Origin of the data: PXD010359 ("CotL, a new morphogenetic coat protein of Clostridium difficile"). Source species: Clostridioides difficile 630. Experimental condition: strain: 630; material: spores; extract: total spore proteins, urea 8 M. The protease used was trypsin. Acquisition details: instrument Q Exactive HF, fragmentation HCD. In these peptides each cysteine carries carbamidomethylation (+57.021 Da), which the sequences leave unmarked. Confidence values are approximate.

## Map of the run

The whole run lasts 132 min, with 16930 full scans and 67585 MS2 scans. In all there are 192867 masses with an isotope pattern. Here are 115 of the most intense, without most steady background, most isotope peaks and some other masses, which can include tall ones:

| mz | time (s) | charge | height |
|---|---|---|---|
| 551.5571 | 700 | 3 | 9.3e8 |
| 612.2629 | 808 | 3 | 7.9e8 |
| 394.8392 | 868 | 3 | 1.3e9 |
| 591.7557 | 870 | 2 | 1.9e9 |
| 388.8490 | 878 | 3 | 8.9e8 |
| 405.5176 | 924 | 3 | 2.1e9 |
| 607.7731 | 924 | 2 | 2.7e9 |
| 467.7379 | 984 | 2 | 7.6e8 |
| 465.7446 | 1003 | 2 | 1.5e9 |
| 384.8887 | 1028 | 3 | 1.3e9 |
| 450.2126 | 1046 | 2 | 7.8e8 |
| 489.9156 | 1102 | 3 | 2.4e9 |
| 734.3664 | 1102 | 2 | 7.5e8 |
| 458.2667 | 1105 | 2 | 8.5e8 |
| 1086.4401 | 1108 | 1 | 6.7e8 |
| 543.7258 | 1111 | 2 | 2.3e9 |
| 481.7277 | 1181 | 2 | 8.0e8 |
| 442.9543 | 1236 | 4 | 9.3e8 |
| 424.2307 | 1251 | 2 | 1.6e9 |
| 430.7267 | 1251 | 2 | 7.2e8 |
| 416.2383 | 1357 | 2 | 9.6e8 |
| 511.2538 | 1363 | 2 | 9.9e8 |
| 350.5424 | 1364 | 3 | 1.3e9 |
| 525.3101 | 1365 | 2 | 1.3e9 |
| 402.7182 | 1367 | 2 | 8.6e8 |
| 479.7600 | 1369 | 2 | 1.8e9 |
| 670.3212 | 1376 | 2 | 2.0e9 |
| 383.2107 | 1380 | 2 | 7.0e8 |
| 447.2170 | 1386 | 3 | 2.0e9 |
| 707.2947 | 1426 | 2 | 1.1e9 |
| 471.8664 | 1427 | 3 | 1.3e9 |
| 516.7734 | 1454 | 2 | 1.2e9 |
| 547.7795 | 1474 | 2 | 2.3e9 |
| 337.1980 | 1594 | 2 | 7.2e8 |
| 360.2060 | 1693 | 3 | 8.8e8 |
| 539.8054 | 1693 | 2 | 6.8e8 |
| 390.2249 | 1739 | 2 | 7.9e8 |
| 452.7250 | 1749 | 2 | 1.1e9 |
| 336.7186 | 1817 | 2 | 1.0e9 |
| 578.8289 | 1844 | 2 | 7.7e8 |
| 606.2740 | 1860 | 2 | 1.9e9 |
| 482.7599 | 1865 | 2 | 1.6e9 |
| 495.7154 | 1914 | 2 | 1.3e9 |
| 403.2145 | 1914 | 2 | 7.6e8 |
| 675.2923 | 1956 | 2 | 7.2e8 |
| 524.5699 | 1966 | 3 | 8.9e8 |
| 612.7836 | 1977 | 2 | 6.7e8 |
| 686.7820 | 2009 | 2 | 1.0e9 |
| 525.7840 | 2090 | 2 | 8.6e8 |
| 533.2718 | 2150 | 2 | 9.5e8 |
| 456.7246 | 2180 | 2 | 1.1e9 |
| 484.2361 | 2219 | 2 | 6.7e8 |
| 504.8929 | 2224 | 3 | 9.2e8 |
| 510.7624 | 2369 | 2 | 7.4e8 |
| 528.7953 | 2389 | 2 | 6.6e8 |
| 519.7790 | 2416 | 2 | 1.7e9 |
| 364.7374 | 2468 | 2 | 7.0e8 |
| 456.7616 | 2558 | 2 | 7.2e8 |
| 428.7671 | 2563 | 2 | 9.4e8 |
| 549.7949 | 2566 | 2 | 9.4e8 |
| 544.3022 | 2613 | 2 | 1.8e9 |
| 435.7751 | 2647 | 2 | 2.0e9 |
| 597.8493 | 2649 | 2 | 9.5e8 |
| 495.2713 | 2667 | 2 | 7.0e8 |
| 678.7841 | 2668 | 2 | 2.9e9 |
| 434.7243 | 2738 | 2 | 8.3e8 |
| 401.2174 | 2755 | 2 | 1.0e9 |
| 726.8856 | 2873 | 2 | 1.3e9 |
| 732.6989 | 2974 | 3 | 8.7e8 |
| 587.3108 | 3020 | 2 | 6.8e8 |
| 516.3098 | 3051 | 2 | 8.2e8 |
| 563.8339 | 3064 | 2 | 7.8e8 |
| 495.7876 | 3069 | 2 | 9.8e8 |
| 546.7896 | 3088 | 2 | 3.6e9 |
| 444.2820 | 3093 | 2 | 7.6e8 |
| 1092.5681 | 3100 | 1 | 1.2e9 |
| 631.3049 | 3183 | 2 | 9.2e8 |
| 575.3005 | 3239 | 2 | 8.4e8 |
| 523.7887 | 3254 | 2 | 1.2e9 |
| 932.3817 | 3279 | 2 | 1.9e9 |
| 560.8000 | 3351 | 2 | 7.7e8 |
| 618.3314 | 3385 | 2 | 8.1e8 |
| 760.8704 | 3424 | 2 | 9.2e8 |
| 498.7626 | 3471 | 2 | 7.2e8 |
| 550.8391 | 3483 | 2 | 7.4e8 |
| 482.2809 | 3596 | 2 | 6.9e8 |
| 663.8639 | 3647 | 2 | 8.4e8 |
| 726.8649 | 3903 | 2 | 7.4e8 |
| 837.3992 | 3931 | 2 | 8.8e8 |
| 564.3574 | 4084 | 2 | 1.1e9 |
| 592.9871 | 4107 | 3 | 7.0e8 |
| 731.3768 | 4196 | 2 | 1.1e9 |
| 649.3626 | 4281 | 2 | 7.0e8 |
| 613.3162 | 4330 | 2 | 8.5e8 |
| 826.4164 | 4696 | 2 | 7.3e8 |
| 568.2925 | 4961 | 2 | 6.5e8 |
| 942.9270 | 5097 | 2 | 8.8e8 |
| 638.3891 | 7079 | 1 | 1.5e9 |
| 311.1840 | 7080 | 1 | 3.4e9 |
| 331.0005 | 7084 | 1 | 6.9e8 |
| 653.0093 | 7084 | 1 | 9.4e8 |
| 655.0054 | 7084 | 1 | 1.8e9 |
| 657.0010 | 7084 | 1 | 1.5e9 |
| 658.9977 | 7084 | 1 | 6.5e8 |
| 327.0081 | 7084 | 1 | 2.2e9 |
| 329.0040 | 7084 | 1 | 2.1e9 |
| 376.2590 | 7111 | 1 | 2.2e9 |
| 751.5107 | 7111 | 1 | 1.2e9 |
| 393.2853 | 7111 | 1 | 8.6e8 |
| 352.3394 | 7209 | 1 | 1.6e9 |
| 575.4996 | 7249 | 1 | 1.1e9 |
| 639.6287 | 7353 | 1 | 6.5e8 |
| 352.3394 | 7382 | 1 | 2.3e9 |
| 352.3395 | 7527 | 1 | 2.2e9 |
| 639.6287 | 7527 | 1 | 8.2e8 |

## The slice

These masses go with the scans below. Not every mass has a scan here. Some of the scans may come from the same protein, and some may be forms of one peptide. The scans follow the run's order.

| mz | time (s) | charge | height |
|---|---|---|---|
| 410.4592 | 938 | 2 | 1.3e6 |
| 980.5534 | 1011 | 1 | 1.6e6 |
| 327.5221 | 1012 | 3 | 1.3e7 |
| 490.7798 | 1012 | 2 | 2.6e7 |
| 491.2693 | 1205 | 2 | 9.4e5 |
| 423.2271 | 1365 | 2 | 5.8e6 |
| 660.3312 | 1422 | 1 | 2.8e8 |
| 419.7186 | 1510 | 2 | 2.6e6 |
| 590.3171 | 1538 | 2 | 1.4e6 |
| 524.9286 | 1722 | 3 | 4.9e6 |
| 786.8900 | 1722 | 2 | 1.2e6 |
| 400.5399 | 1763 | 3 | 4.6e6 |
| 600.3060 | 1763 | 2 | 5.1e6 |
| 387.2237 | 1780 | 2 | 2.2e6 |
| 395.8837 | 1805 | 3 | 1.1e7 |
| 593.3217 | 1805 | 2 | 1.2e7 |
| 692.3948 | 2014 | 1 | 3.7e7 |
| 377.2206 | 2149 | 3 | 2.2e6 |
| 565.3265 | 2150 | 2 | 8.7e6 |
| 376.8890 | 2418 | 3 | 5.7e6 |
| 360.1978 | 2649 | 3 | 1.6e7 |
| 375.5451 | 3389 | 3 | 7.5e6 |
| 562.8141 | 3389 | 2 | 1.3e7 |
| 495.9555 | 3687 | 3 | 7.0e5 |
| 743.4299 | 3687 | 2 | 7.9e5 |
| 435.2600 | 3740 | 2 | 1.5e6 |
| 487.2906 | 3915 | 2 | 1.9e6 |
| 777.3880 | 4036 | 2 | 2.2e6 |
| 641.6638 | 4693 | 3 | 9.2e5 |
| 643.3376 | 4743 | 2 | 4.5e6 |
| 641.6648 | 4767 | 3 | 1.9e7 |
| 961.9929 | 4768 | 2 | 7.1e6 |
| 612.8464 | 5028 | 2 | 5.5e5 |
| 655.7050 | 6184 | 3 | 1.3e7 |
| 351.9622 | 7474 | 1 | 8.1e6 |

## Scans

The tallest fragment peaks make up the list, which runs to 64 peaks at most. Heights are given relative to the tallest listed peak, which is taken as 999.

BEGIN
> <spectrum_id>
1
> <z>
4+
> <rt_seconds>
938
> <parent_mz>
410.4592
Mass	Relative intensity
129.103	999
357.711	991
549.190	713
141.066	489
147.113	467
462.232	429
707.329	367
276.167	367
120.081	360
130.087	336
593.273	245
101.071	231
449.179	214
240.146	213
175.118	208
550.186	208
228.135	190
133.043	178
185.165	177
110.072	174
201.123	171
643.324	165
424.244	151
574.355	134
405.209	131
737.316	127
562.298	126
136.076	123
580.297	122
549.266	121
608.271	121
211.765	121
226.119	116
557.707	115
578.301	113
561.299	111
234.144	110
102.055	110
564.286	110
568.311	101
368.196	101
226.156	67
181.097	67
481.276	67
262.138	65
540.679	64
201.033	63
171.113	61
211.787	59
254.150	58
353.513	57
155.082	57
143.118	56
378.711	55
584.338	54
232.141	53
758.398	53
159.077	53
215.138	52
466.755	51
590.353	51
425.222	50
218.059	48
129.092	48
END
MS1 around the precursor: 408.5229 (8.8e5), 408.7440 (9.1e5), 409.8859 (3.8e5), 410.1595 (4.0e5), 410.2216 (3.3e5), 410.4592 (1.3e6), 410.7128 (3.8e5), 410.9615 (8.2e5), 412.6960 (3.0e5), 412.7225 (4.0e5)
Peptide matches: none found

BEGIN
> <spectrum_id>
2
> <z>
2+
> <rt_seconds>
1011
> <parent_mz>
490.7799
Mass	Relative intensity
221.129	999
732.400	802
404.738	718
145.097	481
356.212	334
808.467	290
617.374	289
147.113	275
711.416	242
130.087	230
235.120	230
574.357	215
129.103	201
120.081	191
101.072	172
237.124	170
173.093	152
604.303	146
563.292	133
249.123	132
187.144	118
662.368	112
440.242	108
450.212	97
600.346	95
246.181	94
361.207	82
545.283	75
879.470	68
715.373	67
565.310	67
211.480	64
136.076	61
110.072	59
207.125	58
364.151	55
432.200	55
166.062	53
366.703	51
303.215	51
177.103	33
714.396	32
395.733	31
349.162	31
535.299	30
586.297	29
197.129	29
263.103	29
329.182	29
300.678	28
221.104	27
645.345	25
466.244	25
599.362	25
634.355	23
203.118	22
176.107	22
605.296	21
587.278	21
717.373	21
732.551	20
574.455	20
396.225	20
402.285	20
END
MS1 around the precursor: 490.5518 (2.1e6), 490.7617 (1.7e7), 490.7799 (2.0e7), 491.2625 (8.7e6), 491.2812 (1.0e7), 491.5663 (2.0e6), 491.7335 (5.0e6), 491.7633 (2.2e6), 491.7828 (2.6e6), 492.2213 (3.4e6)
Peptide matches:
* TAPHNTLVK (prob. 0.99)
Protein: Probable glycine dehydrogenase (decarboxylating) subunit 2 (gcvPB, Q186L4)
Annotated peaks:
404.738: y7 2+
145.097: a2
356.212: y6 2+
808.467: y7
147.113: y1
711.416: y6
130.087: y1-NH3
574.357: y5
129.103: y1-H2O
173.093: b2
563.292: int(PHNTL)
662.368: int(PHNTLV)
450.212: int(PHNT)
246.181: y2
110.072: Imm-H
395.733: y7-H2O 2+
349.162: int(PHN)
329.182: int(NTL)
466.244: int(HNTL)
717.373: b7-H2O
396.225: y7-NH3 2+

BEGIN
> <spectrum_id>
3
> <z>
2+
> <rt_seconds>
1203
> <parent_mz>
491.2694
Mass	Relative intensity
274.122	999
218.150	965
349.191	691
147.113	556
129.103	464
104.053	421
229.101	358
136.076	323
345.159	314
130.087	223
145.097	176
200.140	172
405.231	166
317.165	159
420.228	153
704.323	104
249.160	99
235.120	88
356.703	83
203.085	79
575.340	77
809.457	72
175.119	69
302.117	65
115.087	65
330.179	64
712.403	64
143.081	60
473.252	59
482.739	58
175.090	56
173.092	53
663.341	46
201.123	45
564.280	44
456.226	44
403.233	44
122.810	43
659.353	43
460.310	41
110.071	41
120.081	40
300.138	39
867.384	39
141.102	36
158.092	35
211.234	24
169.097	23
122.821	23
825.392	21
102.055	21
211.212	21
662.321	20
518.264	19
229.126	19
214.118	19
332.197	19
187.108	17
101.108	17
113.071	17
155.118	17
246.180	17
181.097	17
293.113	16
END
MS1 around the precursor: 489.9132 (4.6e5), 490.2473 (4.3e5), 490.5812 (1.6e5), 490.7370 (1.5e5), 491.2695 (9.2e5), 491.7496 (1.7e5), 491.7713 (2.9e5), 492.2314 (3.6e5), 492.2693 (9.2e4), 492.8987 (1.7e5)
Against scan 2, the neutral mass is about 0.98 Da heavier. The peaks in common include scan 2's b2, y1 and y2. Moved by the same mass, divided by the ion's charge: that scan's y5 to 575.340, y6 to 712.403, y6 2+ to 356.703, y7 to 809.457, y7 2+ to 405.231.
Peptide matches:
* TAPHN(+0.98)TLVK (prob. 0.99)
Protein: Probable glycine dehydrogenase (decarboxylating) subunit 2 (gcvPB, Q186L4)
Annotated peaks:
147.113: y1
129.103: y1-H2O
130.087: y1-NH3
145.097: a2
405.231: y7 2+
356.703: y6 2+
575.340: y5
809.457: y7
712.403: y6
173.092: b2
460.310: y4
110.071: Imm-H
101.108: Imm-K
246.180: y2

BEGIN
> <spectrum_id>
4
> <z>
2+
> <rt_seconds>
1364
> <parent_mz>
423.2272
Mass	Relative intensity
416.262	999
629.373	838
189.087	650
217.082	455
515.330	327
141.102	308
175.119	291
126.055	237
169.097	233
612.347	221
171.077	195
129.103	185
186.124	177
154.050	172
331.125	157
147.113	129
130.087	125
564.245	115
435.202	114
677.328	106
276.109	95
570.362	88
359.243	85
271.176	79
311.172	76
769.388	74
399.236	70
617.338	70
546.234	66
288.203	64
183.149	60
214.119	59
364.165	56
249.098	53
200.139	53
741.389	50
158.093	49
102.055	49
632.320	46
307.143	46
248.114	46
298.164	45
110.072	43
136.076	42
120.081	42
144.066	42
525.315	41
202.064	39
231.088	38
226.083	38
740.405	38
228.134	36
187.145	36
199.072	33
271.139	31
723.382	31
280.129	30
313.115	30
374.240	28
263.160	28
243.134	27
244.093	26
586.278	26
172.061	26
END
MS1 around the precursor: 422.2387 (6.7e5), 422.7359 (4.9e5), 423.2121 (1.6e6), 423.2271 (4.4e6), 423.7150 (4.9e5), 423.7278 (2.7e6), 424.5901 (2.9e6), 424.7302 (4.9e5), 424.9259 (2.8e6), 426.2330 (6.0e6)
Peptide matches:
* SENVGALR (prob. 0.99)
Protein: Exopolyphosphatase (CD630_34910, Q180Z0)
Annotated peaks:
416.262: y4
629.373: y6
189.087: a2
217.082: b2
515.330: y5
175.119: y1
612.347: y6-NH3
186.124: int(NV-CO)
331.125: b3
359.243: y3
271.176: y2-NH3
399.236: y4-NH3
288.203: y2
214.119: int(NV)
741.389: y7-NH3
158.093: y1-NH3
102.055: Imm-E
226.083: int(EN-H2O)
740.405: y7-H2O
228.134: int(VGA)
199.072: b2-H2O
271.139: int(NVG)
313.115: b3-H2O
244.093: int(EN)

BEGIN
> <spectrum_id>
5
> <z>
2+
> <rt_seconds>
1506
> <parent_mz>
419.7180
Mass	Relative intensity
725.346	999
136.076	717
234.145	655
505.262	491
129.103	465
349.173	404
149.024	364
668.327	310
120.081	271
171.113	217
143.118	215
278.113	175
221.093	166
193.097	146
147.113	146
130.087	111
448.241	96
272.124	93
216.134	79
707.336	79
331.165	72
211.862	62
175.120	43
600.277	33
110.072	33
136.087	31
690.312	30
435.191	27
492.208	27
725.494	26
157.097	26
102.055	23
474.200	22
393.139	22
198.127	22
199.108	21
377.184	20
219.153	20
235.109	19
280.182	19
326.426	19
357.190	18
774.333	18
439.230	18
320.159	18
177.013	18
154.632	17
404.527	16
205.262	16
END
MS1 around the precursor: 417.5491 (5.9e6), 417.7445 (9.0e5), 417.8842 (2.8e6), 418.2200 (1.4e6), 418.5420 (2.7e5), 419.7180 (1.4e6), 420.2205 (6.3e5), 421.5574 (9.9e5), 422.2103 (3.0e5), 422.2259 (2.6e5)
Peptide matches:
* IGYGVDSK (prob. 0.99)
Protein: Exopolyphosphatase (CD630_34910, Q180Z0)
Annotated peaks:
725.346: y7
136.076: Imm-Y
234.145: y2
505.262: y5
129.103: y1-H2O
349.173: y3
668.327: y6
171.113: b2
143.118: a2
278.113: int(GYG)
221.093: int(GY)
193.097: int(GY-CO)
147.113: y1
130.087: y1-NH3
448.241: y4
272.124: int(GVD)
216.134: y2-H2O
707.336: y7-H2O
331.165: y3-H2O
435.191: int(YGVD)
157.097: int(GV)
377.184: int(GYGV)
320.159: int(YGV)

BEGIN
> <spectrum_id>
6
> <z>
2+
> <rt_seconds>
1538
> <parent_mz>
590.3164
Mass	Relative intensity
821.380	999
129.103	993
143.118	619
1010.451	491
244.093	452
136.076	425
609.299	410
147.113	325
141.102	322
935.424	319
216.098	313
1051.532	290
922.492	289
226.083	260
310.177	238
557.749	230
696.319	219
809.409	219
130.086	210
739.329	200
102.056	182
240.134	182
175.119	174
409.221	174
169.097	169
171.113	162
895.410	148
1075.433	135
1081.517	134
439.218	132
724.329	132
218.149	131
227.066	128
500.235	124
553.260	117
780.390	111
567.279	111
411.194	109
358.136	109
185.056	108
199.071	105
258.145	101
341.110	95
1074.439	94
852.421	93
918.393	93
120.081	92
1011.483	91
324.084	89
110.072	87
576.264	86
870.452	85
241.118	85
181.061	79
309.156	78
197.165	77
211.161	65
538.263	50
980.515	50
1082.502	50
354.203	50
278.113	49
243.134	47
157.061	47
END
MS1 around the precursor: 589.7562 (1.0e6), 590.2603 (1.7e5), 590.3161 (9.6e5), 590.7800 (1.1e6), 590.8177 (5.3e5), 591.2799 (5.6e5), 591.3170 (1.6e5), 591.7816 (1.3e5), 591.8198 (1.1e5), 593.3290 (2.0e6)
Peptide matches:
* KELIEQEYK (prob. 0.99)
Protein: ABC-type transport system, multidrug-family ATP-binding protein (CD630_10500, Q18AP8)
Annotated peaks:
129.103: y1-H2O
136.076: Imm-Y
147.113: y1
1051.532: y8
922.492: y7
310.177: y2
696.319: y5
809.409: y6
130.086: y1-NH3
102.056: Imm-E
240.134: b2-H2O
439.218: y3
500.235: int(IEQE)
567.279: y4
258.145: b2
870.452: b7
241.118: b2-NH3
354.203: b3-NH3
Likely interfering peptide: NENPDAESFR [z=2] - y1 175.119, b2 244.093, b3 358.136, y3 409.221, y4 538.263, y5 609.299, y6 724.329, y7 821.380, y8 935.424

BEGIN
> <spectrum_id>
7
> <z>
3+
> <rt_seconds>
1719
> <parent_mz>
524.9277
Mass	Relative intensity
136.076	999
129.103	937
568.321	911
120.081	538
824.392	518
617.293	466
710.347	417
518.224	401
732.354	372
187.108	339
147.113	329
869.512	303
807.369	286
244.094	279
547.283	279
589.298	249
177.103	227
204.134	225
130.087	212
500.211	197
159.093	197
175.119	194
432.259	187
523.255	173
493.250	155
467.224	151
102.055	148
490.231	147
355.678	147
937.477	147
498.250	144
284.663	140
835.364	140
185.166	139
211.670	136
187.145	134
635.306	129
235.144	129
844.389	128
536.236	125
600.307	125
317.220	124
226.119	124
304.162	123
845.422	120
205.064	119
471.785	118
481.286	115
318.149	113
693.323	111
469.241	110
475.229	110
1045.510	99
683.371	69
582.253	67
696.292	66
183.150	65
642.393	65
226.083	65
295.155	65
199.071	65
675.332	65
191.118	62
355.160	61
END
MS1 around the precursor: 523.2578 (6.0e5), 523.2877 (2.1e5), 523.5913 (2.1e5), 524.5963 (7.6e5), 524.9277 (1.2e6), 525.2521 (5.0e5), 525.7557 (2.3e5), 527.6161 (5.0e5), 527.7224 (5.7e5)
Peptide matches:
* EDKYVLNYDREK selected as M+1 (prob. 0.99)
Protein: Probable glycine dehydrogenase (decarboxylating) subunit 2 (gcvPB, Q186L4)
Annotated peaks:
136.076: Imm-Y
129.103: y1-H2O
824.392: y6
617.293: b5-H2O
710.347: y5
518.224: b4-H2O
147.113: y1
807.369: y6-NH3
547.283: y4
130.087: y1-NH3
432.259: y3
102.055: a1
355.678: y5 2+
937.477: y7
635.306: b5
536.236: b4
600.307: y9 2+
693.323: y5-NH3
469.241: y7 2+
355.160: b3-H2O

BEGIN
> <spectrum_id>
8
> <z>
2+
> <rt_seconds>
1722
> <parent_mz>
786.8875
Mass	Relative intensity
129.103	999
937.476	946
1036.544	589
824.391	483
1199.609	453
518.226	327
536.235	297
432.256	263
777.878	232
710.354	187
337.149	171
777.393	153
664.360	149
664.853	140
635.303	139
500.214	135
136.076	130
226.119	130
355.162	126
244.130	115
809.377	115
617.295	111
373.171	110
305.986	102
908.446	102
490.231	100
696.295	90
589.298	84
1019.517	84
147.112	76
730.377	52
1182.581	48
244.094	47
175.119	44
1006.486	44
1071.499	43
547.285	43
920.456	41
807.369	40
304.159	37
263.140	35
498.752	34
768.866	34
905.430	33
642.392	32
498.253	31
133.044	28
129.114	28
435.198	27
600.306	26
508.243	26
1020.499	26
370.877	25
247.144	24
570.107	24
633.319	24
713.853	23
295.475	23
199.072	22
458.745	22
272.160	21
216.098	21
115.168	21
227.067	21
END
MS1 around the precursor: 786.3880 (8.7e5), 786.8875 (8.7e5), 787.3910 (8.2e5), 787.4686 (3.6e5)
Peptide matches:
* EDKYVLNYDREK selected as M+1 (prob. 0.99)
Protein: Probable glycine dehydrogenase (decarboxylating) subunit 2 (gcvPB, Q186L4)
Annotated peaks:
129.103: y1-H2O
937.476: y7
1036.544: y8
824.391: y6
1199.609: y9
518.226: b4-H2O
536.235: b4
432.256: y3
777.878: precursor-NH3 2+
710.354: y5
777.393: precursor-H2O 2+
664.360: y10 2+
635.303: b5
136.076: Imm-Y
355.162: b3-H2O
244.130: int(DK)
617.295: b5-H2O
373.171: b3
1019.517: y8-NH3
147.112: y1
730.377: b6-H2O
1182.581: y9-NH3
547.285: y4
920.456: y7-NH3
807.369: y6-NH3
263.140: int(YV)
129.114: Imm-R
435.198: int(YDR)
600.306: y9 2+
508.243: a4
227.067: b2-H2O

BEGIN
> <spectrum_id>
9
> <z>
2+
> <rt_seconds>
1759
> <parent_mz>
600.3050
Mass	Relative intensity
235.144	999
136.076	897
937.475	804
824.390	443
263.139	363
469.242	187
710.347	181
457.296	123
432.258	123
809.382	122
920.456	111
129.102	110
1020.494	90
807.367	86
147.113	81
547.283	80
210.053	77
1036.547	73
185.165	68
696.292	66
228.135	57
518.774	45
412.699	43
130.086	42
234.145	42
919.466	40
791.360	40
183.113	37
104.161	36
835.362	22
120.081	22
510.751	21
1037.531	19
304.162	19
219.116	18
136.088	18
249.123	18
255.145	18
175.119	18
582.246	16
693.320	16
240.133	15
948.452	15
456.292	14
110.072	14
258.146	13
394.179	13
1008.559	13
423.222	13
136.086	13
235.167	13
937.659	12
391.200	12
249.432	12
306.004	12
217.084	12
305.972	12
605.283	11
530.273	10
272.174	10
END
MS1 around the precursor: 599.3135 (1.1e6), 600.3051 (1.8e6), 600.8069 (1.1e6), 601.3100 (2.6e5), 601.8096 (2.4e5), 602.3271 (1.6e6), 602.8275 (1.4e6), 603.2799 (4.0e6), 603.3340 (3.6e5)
Peptide matches:
* YVLNYDREK (prob. 0.99)
Protein: Probable glycine dehydrogenase (decarboxylating) subunit 2 (gcvPB, Q186L4)
Annotated peaks:
235.144: a2
136.076: Imm-Y
937.475: y7
824.390: y6
263.139: b2
469.242: y7 2+
710.347: y5
432.258: y3
920.456: y7-NH3
129.102: y1-H2O
807.367: y6-NH3
147.113: y1
547.283: y4
1036.547: y8
228.135: int(LN)
518.774: y8 2+
412.699: y6 2+
130.086: y1-NH3
919.466: y7-H2O
693.320: y5-NH3
258.146: y2-H2O
391.200: int(LNY)

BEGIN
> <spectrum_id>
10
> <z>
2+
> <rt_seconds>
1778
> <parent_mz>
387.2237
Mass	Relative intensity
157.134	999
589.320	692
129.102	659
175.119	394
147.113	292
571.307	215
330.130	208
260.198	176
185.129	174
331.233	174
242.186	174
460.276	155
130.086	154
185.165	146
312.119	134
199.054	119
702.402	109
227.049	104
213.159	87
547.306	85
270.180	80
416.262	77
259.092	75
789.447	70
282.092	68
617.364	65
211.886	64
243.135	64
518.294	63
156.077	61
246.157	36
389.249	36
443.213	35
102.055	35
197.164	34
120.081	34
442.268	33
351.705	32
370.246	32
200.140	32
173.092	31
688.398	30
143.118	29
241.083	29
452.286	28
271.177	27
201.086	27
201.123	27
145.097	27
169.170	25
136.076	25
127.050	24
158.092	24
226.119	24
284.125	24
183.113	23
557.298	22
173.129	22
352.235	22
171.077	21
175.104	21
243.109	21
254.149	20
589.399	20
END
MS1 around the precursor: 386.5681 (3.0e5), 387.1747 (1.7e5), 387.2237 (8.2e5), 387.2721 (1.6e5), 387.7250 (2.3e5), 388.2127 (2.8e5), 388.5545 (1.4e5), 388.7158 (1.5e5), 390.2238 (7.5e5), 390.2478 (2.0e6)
Peptide matches:
* AELEAIK (prob. 0.90)
Protein: ABC-type transport system, multidrug-family ATP-binding protein (CD630_10500, Q18AP8)
Annotated peaks:
129.102: y1-H2O
147.113: y1
260.198: y2
331.233: y3
242.186: y2-H2O
460.276: y4
130.086: y1-NH3
702.402: y6
443.213: b4
102.055: Imm-E
442.268: y4-H2O
351.705: y6 2+
173.092: a2
201.086: b2

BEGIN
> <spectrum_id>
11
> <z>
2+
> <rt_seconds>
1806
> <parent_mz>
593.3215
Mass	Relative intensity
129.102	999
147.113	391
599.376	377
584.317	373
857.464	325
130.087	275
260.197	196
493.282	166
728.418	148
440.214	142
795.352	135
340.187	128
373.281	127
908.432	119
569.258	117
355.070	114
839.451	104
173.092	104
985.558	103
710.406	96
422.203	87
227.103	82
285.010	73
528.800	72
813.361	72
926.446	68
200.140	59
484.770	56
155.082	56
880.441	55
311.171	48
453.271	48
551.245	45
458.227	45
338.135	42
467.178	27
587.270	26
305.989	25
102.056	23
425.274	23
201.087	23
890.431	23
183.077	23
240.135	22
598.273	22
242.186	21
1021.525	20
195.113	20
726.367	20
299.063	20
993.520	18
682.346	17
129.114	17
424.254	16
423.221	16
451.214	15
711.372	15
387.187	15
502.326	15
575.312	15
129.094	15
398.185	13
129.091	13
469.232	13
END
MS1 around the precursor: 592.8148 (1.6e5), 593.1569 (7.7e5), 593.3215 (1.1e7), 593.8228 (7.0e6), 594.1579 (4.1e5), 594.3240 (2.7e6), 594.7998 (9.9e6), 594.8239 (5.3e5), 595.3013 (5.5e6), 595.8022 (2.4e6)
Peptide matches:
* EAKEEPELLK (prob. 0.99)
Protein: Probable glycine dehydrogenase (decarboxylating) subunit 2 (gcvPB, Q186L4)
Annotated peaks:
129.102: y1-H2O
147.113: y1
599.376: y5
584.317: precursor-H2O 2+
857.464: y7
130.087: y1-NH3
260.197: y2
493.282: y8 2+
728.418: y6
440.214: b4-H2O
795.352: b7-H2O
340.187: int(PEL)
373.281: y3
908.432: b8-H2O
569.258: b5-H2O
839.451: y7-H2O
173.092: a2
985.558: y8
710.406: y6-H2O
227.103: int(EP)
528.800: y9 2+
813.361: b7
926.446: b8
200.140: int(AK)
484.770: y8-NH3 2+
311.171: b3-H2O
453.271: int(PELL)
458.227: b4
587.270: b5
102.056: a1
201.087: b2
183.077: b2-H2O
242.186: y2-H2O
1021.525: b9-H2O
387.187: int(KEE)
502.326: y4
469.232: int(EPEL)

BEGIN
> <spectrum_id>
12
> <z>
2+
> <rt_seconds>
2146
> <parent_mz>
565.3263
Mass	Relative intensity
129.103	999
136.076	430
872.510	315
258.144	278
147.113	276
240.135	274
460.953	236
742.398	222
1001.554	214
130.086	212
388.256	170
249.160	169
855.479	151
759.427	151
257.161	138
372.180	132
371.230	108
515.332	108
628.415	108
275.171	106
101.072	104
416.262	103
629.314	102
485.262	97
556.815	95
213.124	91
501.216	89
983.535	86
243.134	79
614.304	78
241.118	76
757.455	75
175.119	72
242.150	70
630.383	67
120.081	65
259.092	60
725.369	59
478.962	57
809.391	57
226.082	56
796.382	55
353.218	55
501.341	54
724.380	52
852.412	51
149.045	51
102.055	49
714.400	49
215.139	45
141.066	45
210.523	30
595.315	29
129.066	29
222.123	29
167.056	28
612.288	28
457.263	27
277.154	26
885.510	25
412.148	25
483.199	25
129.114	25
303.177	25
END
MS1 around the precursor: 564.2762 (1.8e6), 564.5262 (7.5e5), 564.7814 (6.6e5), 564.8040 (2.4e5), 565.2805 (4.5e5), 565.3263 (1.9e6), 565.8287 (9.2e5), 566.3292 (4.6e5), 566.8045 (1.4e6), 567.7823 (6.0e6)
Peptide matches:
* KEIEEILQK (prob. 0.99)
Protein: Exopolyphosphatase (CD630_34910, Q180Z0)
Annotated peaks:
129.103: y1-H2O
872.510: y7
258.144: b2
147.113: y1
240.135: b2-H2O
742.398: b6
1001.554: y8
130.086: y1-NH3
388.256: y3
855.479: b7
759.427: y6
257.161: y2-H2O
372.180: int(EIE)
371.230: b3
275.171: y2
101.072: Imm-Q
629.314: b5
485.262: int(IEEI)
556.815: precursor-NH3 2+
501.216: int(EIEE)
983.535: b8
243.134: int(EI)
241.118: b2-NH3
242.150: int(LQ)
630.383: y5
259.092: int(EE)
725.369: b6-NH3
353.218: b3-H2O
501.341: y4
724.380: b6-H2O
102.055: Imm-E
714.400: a6
215.139: int(EI-CO)
612.288: b5-NH3

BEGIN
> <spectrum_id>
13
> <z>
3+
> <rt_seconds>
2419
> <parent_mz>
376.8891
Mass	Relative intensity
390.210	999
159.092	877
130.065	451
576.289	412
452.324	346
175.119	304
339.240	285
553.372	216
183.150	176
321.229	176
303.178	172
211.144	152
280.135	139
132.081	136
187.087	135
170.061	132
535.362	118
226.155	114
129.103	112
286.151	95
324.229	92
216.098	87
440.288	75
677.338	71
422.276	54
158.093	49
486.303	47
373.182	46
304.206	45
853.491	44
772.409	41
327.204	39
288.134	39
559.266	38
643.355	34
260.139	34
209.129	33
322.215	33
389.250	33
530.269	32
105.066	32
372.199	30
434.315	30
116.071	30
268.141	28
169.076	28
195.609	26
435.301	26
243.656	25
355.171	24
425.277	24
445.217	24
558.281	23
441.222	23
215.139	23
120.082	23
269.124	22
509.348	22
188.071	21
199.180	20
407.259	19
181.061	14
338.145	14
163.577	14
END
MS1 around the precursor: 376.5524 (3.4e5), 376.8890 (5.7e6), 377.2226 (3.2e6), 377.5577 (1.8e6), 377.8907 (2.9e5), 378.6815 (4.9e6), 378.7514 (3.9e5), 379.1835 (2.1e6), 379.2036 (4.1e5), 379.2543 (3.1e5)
Peptide matches:
* KPILTWSQR (prob. 0.99)
Protein: Probable glycine dehydrogenase (decarboxylating) subunit 2 (gcvPB, Q186L4)
Annotated peaks:
390.210: y3
159.092: Imm-W
576.289: y4
452.324: b4
175.119: y1
339.240: b3
553.372: b5
183.150: int(PI-CO)
321.229: b3-H2O
303.178: y2
211.144: int(PI)
280.135: y4-NH3 2+
535.362: b5-H2O
226.155: b2
286.151: y2-NH3
324.229: int(PIL)
216.098: int(SQ)
677.338: y5
158.093: y1-NH3
373.182: y3-NH3
772.409: y6-H2O
288.134: int(TW)
559.266: y4-NH3
260.139: int(TW-CO)
209.129: b2-NH3
322.215: b3-NH3
105.066: b2-NH3 2+
372.199: y3-H2O
434.315: b4-H2O
195.609: y3 2+
435.301: b4-NH3
425.277: int(PILT)
558.281: y4-H2O
215.139: int(LT)

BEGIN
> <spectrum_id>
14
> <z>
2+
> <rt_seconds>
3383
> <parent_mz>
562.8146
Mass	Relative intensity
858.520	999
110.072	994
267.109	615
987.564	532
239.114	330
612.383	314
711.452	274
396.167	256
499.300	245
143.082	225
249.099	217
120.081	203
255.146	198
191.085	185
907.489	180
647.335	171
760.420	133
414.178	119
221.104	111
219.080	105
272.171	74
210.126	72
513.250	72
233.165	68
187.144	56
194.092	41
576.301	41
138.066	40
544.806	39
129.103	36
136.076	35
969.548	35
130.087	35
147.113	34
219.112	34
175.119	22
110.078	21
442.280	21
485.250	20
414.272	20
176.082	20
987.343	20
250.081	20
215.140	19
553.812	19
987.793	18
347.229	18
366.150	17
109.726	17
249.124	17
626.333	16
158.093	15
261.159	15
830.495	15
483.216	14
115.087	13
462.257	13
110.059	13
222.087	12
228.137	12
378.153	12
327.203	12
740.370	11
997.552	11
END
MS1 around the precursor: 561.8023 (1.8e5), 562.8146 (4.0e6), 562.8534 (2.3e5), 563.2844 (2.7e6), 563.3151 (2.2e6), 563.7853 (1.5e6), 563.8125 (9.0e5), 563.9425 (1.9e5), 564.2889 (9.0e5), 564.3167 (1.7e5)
Peptide matches:
* HEFVLGGLPR (prob. 0.99)
Protein: Probable glycine dehydrogenase (decarboxylating) subunit 2 (gcvPB, Q186L4)
Annotated peaks:
858.520: y8
110.072: Imm-H
267.109: b2
987.564: y9
239.114: a2
612.383: y6
711.452: y7
396.167: b3-H2O
499.300: y5
249.099: b2-H2O
120.081: Imm-F
255.146: y2-NH3
414.178: b3
272.171: y2
513.250: b4
969.548: y9-H2O
175.119: y1
442.280: y4
485.250: a4
553.812: precursor-H2O 2+
626.333: b5
158.093: y1-NH3
327.203: int(VLGG)
740.370: b7

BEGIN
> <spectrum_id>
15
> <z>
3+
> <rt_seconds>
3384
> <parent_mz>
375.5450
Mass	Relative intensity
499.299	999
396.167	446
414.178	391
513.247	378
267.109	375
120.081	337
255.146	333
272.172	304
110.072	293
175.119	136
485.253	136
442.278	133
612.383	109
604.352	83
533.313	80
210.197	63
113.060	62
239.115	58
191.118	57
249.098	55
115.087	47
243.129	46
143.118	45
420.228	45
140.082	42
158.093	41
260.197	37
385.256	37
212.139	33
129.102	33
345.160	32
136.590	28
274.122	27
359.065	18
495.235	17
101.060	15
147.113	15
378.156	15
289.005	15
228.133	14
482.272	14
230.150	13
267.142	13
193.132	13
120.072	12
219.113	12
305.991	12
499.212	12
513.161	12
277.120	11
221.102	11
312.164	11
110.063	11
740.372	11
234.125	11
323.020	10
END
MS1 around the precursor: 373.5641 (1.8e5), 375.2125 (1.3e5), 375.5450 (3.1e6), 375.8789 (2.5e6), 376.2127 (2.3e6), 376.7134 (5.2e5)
Same neutral mass as scan 14, in a different charge state and at about the same time. Shared peaks include scan 14's b3, b4, b7, y1, y2, y4, y5 and y6.
Peptide matches:
* HEFVLGGLPR (prob. 0.99)
Protein: Probable glycine dehydrogenase (decarboxylating) subunit 2 (gcvPB, Q186L4)
Annotated peaks:
499.299: y5
396.167: b3-H2O
414.178: b3
513.247: b4
267.109: b2
120.081: Imm-F
255.146: y2-NH3
272.172: y2
110.072: Imm-H
175.119: y1
485.253: a4
442.278: y4
612.383: y6
239.115: a2
249.098: b2-H2O
158.093: y1-NH3
385.256: y3
136.590: y2 2+
495.235: b4-H2O
228.133: int(LGG)
482.272: y5-NH3
193.132: y3 2+
277.120: int(EF)
740.372: b7

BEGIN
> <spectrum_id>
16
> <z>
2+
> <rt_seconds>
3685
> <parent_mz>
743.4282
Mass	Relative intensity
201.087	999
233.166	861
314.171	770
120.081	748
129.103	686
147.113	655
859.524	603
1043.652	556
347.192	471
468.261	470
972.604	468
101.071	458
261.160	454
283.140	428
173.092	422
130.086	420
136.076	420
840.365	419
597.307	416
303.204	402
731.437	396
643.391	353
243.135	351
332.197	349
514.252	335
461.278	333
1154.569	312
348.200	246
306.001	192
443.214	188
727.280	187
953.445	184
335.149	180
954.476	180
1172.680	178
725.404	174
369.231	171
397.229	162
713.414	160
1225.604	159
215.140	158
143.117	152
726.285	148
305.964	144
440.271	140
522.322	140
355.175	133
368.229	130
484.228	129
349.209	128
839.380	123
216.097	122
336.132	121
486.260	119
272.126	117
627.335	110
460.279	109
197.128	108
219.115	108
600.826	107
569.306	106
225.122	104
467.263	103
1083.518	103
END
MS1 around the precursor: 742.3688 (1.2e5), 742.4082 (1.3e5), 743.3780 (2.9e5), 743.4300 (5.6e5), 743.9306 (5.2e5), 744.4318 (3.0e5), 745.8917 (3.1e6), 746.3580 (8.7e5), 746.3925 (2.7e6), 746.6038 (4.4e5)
Relative to scan 10, this peptide measures about 712.41 Da heavier. Recurring here: scan 10's b2, b4 and y1. Moved by the same mass: scan 10's y2 to 972.604 (y9 here), y3 to 1043.652 (y10 here), y4 to 1172.680 (y11 here).
Peptide matches:
* AELEAIKESIVGVK (prob. 0.99)
Protein: ABC-type transport system, multidrug-family ATP-binding protein (CD630_10500, Q18AP8)
Annotated peaks:
201.087: b2
314.171: b3
129.103: y1-H2O
147.113: y1
859.524: y8
1043.652: y10
972.604: y9
173.092: a2
130.086: y1-NH3
303.204: y3
731.437: y7
643.391: y12 2+
514.252: b5
443.214: b4
954.476: b9-NH3
1172.680: y11
713.414: y7-H2O
522.322: y10 2+
486.260: b9 2+
627.335: b6

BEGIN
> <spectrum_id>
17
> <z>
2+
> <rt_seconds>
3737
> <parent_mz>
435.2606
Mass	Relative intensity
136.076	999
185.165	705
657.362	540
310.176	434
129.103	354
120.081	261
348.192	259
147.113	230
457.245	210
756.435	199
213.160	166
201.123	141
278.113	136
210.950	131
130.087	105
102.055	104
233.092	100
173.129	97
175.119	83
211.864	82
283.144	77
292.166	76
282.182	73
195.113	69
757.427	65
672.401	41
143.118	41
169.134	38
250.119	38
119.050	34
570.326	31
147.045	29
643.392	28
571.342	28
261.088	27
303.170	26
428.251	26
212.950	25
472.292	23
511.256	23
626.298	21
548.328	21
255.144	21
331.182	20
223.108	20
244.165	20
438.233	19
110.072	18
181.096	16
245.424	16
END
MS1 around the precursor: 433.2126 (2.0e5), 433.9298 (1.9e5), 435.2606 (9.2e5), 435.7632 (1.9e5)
Peptide matches:
* IVSLFYK (prob. 0.99)
Protein: ABC-type transport system, multidrug-family ATP-binding protein (CD630_10500, Q18AP8)
Annotated peaks:
136.076: Imm-Y
185.165: a2
657.362: y5
310.176: y2
129.103: y1-H2O
120.081: Imm-F
348.192: int(SLF)
147.113: y1
457.245: y3
756.435: y6
213.160: b2
201.123: int(SL)
130.087: y1-NH3
173.129: int(SL-CO)
292.166: y2-H2O
282.182: b3-H2O
570.326: y4
511.256: int(SLFY)

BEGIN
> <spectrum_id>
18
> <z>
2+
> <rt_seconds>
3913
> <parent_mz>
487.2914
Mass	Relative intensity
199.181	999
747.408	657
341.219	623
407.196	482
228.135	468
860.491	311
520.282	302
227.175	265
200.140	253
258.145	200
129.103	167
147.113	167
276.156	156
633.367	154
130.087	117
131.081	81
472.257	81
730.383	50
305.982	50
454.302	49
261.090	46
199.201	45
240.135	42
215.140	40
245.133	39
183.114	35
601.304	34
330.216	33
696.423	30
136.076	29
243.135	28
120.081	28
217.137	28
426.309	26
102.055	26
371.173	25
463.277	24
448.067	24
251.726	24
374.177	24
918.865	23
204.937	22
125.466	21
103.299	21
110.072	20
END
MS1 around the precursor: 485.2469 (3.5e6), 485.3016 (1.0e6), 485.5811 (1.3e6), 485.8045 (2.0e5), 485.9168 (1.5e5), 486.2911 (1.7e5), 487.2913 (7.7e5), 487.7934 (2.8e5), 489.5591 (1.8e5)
Peptide matches:
* ILNIIMEK (prob. 0.99)
Protein: Exopolyphosphatase (CD630_34910, Q180Z0)
Annotated peaks:
199.181: a2
747.408: y6
341.219: b3
407.196: y3
228.135: int(LN)
860.491: y7
520.282: y4
227.175: b2
200.140: int(LN-CO)
258.145: y2-H2O
129.103: y1-H2O
147.113: y1
276.156: y2
633.367: y5
130.087: y1-NH3
472.257: int(NIIM)
730.383: y6-NH3
454.302: b4
261.090: int(ME)
245.133: int(IM)
217.137: int(IM-CO)
426.309: a4
102.055: Imm-E
374.177: int(IME)

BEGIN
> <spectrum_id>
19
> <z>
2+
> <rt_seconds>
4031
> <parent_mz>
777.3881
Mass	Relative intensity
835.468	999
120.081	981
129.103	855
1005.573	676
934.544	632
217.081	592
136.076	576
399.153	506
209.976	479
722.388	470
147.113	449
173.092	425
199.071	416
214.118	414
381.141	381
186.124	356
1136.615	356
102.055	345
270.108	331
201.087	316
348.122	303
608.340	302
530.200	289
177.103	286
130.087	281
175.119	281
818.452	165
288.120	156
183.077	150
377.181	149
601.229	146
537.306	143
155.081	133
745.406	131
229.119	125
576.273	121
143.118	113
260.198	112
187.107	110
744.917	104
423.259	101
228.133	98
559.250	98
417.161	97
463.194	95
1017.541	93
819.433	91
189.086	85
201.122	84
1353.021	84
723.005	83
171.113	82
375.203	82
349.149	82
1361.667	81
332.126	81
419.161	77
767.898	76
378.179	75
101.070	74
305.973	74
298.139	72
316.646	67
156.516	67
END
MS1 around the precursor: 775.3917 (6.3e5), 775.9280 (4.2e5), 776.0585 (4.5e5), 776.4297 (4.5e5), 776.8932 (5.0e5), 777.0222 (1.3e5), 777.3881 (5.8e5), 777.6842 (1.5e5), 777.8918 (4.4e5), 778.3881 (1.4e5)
Peptide matches:
* EASEMAVLNANYIK selected as M+1 (prob. 0.99)
Protein: Probable glycine dehydrogenase (decarboxylating) subunit 2 (gcvPB, Q186L4)
Annotated peaks:
835.468: y7
129.103: y1-H2O
1005.573: y9
934.544: y8
217.081: int(SE)
136.076: Imm-Y
399.153: b4-H2O
722.388: y6
147.113: y1
173.092: a2
199.071: int(SE-H2O)
1136.615: y10
102.055: a1
270.108: b3-H2O
201.087: b2
348.122: int(SEM)
608.340: y5
530.200: b5-H2O
130.087: y1-NH3
818.452: y7-NH3
288.120: b3
183.077: b2-H2O
601.229: b6-H2O
537.306: y4
143.118: int(AV-CO)
260.198: y2
423.259: y3
228.133: int(LN)
417.161: b4
463.194: int(NANY)
189.086: int(SE-CO)
171.113: int(AV)
349.149: int(ANY)
332.126: int(EMA)
419.161: int(ASEM)

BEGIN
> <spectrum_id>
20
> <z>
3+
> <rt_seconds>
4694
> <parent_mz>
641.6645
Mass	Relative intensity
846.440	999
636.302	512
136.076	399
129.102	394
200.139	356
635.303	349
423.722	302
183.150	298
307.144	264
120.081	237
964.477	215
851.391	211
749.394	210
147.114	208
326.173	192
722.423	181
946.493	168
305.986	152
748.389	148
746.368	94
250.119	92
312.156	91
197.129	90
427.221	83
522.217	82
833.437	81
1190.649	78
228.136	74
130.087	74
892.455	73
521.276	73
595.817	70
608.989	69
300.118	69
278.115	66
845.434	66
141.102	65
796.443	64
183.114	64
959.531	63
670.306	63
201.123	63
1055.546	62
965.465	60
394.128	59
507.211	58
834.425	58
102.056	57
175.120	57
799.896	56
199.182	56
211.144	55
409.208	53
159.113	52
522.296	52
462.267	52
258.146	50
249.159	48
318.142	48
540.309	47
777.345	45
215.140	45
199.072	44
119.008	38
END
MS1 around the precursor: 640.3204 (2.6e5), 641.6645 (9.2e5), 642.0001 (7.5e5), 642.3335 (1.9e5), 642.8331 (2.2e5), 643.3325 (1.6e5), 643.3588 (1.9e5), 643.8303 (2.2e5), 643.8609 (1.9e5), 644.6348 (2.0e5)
Peptide matches:
* ESIKDDYILPIDTLCK (prob. 0.99)
Protein: Probable glycine dehydrogenase (decarboxylating) subunit 2 (gcvPB, Q186L4)
Annotated peaks:
846.440: y7
636.302: y5
136.076: Imm-Y
129.102: y1-H2O
423.722: y7 2+
183.150: int(LP-CO)
307.144: y2
964.477: b8
851.391: b7
749.394: y6
147.114: y1
326.173: int(PID)
312.156: b3-H2O
197.129: int(TL-H2O)
427.221: int(PIDT)
130.087: y1-NH3
521.276: y4
845.434: y14-NH3 2+
183.114: int(SI-H2O)
959.531: y8
670.306: b6-H2O
201.123: int(SI)
394.128: int(DDY)
507.211: int(DDYI)
102.056: a1
211.144: int(LP)
540.309: int(PIDTL)
215.140: int(TL)
199.072: b2-H2O

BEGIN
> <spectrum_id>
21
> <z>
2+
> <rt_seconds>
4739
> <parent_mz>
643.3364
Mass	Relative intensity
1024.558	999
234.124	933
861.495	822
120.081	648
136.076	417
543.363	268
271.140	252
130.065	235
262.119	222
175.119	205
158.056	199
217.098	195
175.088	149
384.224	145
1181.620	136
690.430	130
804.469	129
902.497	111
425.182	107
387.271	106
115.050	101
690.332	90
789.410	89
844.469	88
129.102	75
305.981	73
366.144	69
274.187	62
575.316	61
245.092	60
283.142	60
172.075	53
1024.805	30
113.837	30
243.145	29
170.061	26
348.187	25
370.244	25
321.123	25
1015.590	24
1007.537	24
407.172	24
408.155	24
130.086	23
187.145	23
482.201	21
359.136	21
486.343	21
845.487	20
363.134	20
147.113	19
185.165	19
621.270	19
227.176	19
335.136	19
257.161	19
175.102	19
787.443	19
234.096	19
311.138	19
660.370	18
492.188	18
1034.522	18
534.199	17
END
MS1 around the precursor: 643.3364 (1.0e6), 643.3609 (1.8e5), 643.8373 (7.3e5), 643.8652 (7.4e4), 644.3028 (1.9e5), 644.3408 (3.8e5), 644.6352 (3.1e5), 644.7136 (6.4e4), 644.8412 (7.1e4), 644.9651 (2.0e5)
Peptide matches:
* NFYGNFGVLVR (prob. 0.99)
Protein: Probable glycine dehydrogenase (decarboxylating) subunit 2 (gcvPB, Q186L4)
Annotated peaks:
1024.558: y9
234.124: a2
861.495: y8
120.081: Imm-F
136.076: Imm-Y
543.363: y5
262.119: b2
175.119: y1
690.430: y6
804.469: y7
425.182: b3
387.271: y3
844.469: y8-NH3
274.187: y2
245.092: b2-NH3
283.142: int(FY-CO)
370.244: y3-NH3
1007.537: y9-NH3
407.172: b3-H2O
408.155: b3-NH3
482.201: b4
486.343: y4
335.136: int(YGN)
257.161: y2-NH3
787.443: y7-NH3
311.138: int(FY)

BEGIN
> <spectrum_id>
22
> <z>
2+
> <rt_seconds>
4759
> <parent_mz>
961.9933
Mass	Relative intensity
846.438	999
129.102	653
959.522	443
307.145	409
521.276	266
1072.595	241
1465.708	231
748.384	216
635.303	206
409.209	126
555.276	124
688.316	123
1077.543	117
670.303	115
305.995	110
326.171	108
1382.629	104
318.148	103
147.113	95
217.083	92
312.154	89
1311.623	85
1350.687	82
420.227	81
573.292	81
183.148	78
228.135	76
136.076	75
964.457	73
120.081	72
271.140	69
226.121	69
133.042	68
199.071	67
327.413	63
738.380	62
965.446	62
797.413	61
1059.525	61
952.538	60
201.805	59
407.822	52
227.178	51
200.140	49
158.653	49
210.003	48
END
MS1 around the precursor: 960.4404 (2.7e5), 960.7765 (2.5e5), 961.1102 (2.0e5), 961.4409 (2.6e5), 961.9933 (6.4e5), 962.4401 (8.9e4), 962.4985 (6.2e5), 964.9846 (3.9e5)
Same neutral mass as scan 20, at another charge. The peaks in common include that scan's b8, y1, y2, y4, y7 and y8.
Peptide matches:
* ESIKDDYILPIDTLCK (prob. 0.99)
Protein: Probable glycine dehydrogenase (decarboxylating) subunit 2 (gcvPB, Q186L4)
Annotated peaks:
846.438: y7
129.102: y1-H2O
959.522: y8
307.145: y2
521.276: y4
1072.595: y9
1465.708: y12
555.276: b5-H2O
688.316: b6
1077.543: b9
670.303: b6-H2O
326.171: int(PID)
147.113: y1
217.083: b2
312.154: b3-H2O
1350.687: y11
420.227: y3
573.292: b5
136.076: Imm-Y
964.457: b8
133.042: Imm-C(cam)
199.071: b2-H2O
797.413: y13 2+
1059.525: b9-H2O

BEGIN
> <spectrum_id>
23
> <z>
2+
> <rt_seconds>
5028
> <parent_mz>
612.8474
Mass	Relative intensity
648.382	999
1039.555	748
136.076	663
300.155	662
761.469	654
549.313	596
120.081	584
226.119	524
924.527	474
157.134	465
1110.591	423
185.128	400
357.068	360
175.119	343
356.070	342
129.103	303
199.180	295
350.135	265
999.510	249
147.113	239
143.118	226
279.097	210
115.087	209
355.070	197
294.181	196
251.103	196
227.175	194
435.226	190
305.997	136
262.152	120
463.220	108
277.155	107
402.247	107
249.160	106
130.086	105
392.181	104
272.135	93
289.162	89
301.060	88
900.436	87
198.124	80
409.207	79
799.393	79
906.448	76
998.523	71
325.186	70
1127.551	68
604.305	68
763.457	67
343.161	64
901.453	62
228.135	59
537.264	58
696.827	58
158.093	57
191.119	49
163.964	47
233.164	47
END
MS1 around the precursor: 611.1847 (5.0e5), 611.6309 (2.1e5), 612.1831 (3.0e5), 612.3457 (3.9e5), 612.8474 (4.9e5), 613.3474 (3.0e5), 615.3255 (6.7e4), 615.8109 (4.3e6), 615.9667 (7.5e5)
Peptide matches:
* IADYLVFINR selected as M+1 (prob. 0.99)
Protein: ABC-type transport system, multidrug-family ATP-binding protein (CD630_10500, Q18AP8)
Annotated peaks:
648.382: y5
1039.555: y8
136.076: Imm-Y
300.155: b3
761.469: y6
549.313: y4
120.081: Imm-F
924.527: y7
157.134: a2
1110.591: y9
185.128: b2
175.119: y1
350.135: int(ADY)
279.097: int(DY)
251.103: int(DY-CO)
435.226: a4
463.220: b4
277.155: int(YL)
402.247: y3
249.160: int(YL-CO)
392.181: int(DYL)
272.135: y2-NH3
289.162: y2
228.135: int(IN)
158.093: y1-NH3

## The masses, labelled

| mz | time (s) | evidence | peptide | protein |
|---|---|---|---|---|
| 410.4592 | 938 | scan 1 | unknown | - |
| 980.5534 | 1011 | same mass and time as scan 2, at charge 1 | TAPHNTLVK | gcvPB |
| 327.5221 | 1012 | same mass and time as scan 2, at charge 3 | TAPHNTLVK | gcvPB |
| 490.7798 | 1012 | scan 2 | TAPHNTLVK | gcvPB |
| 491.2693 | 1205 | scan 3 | TAPHN(+0.98)TLVK | gcvPB |
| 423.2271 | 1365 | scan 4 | SENVGALR | Exopolyphosphatase (Q180Z0) |
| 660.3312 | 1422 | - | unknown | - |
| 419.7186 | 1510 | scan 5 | IGYGVDSK | Exopolyphosphatase (Q180Z0) |
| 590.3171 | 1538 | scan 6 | KELIEQEYK | ABC-type transport system, multidrug-family ATP-binding protein (Q18AP8) |
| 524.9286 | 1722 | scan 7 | EDKYVLNYDREK selected as M+1 | gcvPB |
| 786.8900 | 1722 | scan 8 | EDKYVLNYDREK selected as M+1 | gcvPB |
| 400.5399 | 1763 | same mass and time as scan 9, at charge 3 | YVLNYDREK | gcvPB |
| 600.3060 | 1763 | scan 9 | YVLNYDREK | gcvPB |
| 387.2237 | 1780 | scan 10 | AELEAIK | ABC-type transport system, multidrug-family ATP-binding protein (Q18AP8) |
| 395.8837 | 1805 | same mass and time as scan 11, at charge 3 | EAKEEPELLK | gcvPB |
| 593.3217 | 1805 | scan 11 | EAKEEPELLK | gcvPB |
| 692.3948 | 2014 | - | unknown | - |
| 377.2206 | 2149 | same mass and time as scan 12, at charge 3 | KEIEEILQK | Exopolyphosphatase (Q180Z0) |
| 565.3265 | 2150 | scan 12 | KEIEEILQK | Exopolyphosphatase (Q180Z0) |
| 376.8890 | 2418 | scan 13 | KPILTWSQR | gcvPB |
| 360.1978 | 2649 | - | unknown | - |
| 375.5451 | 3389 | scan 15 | HEFVLGGLPR | gcvPB |
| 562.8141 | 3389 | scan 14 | HEFVLGGLPR | gcvPB |
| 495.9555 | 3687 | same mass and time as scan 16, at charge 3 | AELEAIKESIVGVK | ABC-type transport system, multidrug-family ATP-binding protein (Q18AP8) |
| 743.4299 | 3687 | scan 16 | AELEAIKESIVGVK | ABC-type transport system, multidrug-family ATP-binding protein (Q18AP8) |
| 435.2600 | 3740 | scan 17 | IVSLFYK | ABC-type transport system, multidrug-family ATP-binding protein (Q18AP8) |
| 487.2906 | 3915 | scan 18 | ILNIIMEK | Exopolyphosphatase (Q180Z0) |
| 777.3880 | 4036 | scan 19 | EASEMAVLNANYIK selected as M+1 | gcvPB |
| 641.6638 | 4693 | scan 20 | ESIKDDYILPIDTLCK | gcvPB |
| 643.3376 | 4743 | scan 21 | NFYGNFGVLVR | gcvPB |
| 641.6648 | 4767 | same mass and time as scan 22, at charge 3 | ESIKDDYILPIDTLCK | gcvPB |
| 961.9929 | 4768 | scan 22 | ESIKDDYILPIDTLCK | gcvPB |
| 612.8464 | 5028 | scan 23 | IADYLVFINR selected as M+1 | ABC-type transport system, multidrug-family ATP-binding protein (Q18AP8) |
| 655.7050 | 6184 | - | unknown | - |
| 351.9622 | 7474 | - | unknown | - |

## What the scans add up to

- Scans 2, 3, 7, 8, 9, 11, 13, 14, 15, 19, 20, 21 and 22: 9 peptides of Probable glycine dehydrogenase (decarboxylating) subunit 2 (gcvPB, Q186L4). These scans cover residues 307-318, 325-335, 350-389, 449-467 and 477-485 of its 485 residues.
- Scans 4, 5, 12 and 18: 4 peptides of Exopolyphosphatase (CD630_34910, Q180Z0). These scans cover residues 37-44, 154-161, 236-244 and 273-280 of its 306 residues.
- Scans 6, 10, 16, 17 and 23: 5 peptides of ABC-type transport system, multidrug-family ATP-binding protein (CD630_10500, Q18AP8). These scans cover residues 96-102, 193-202, 211-219 and 226-239 of its 286 residues.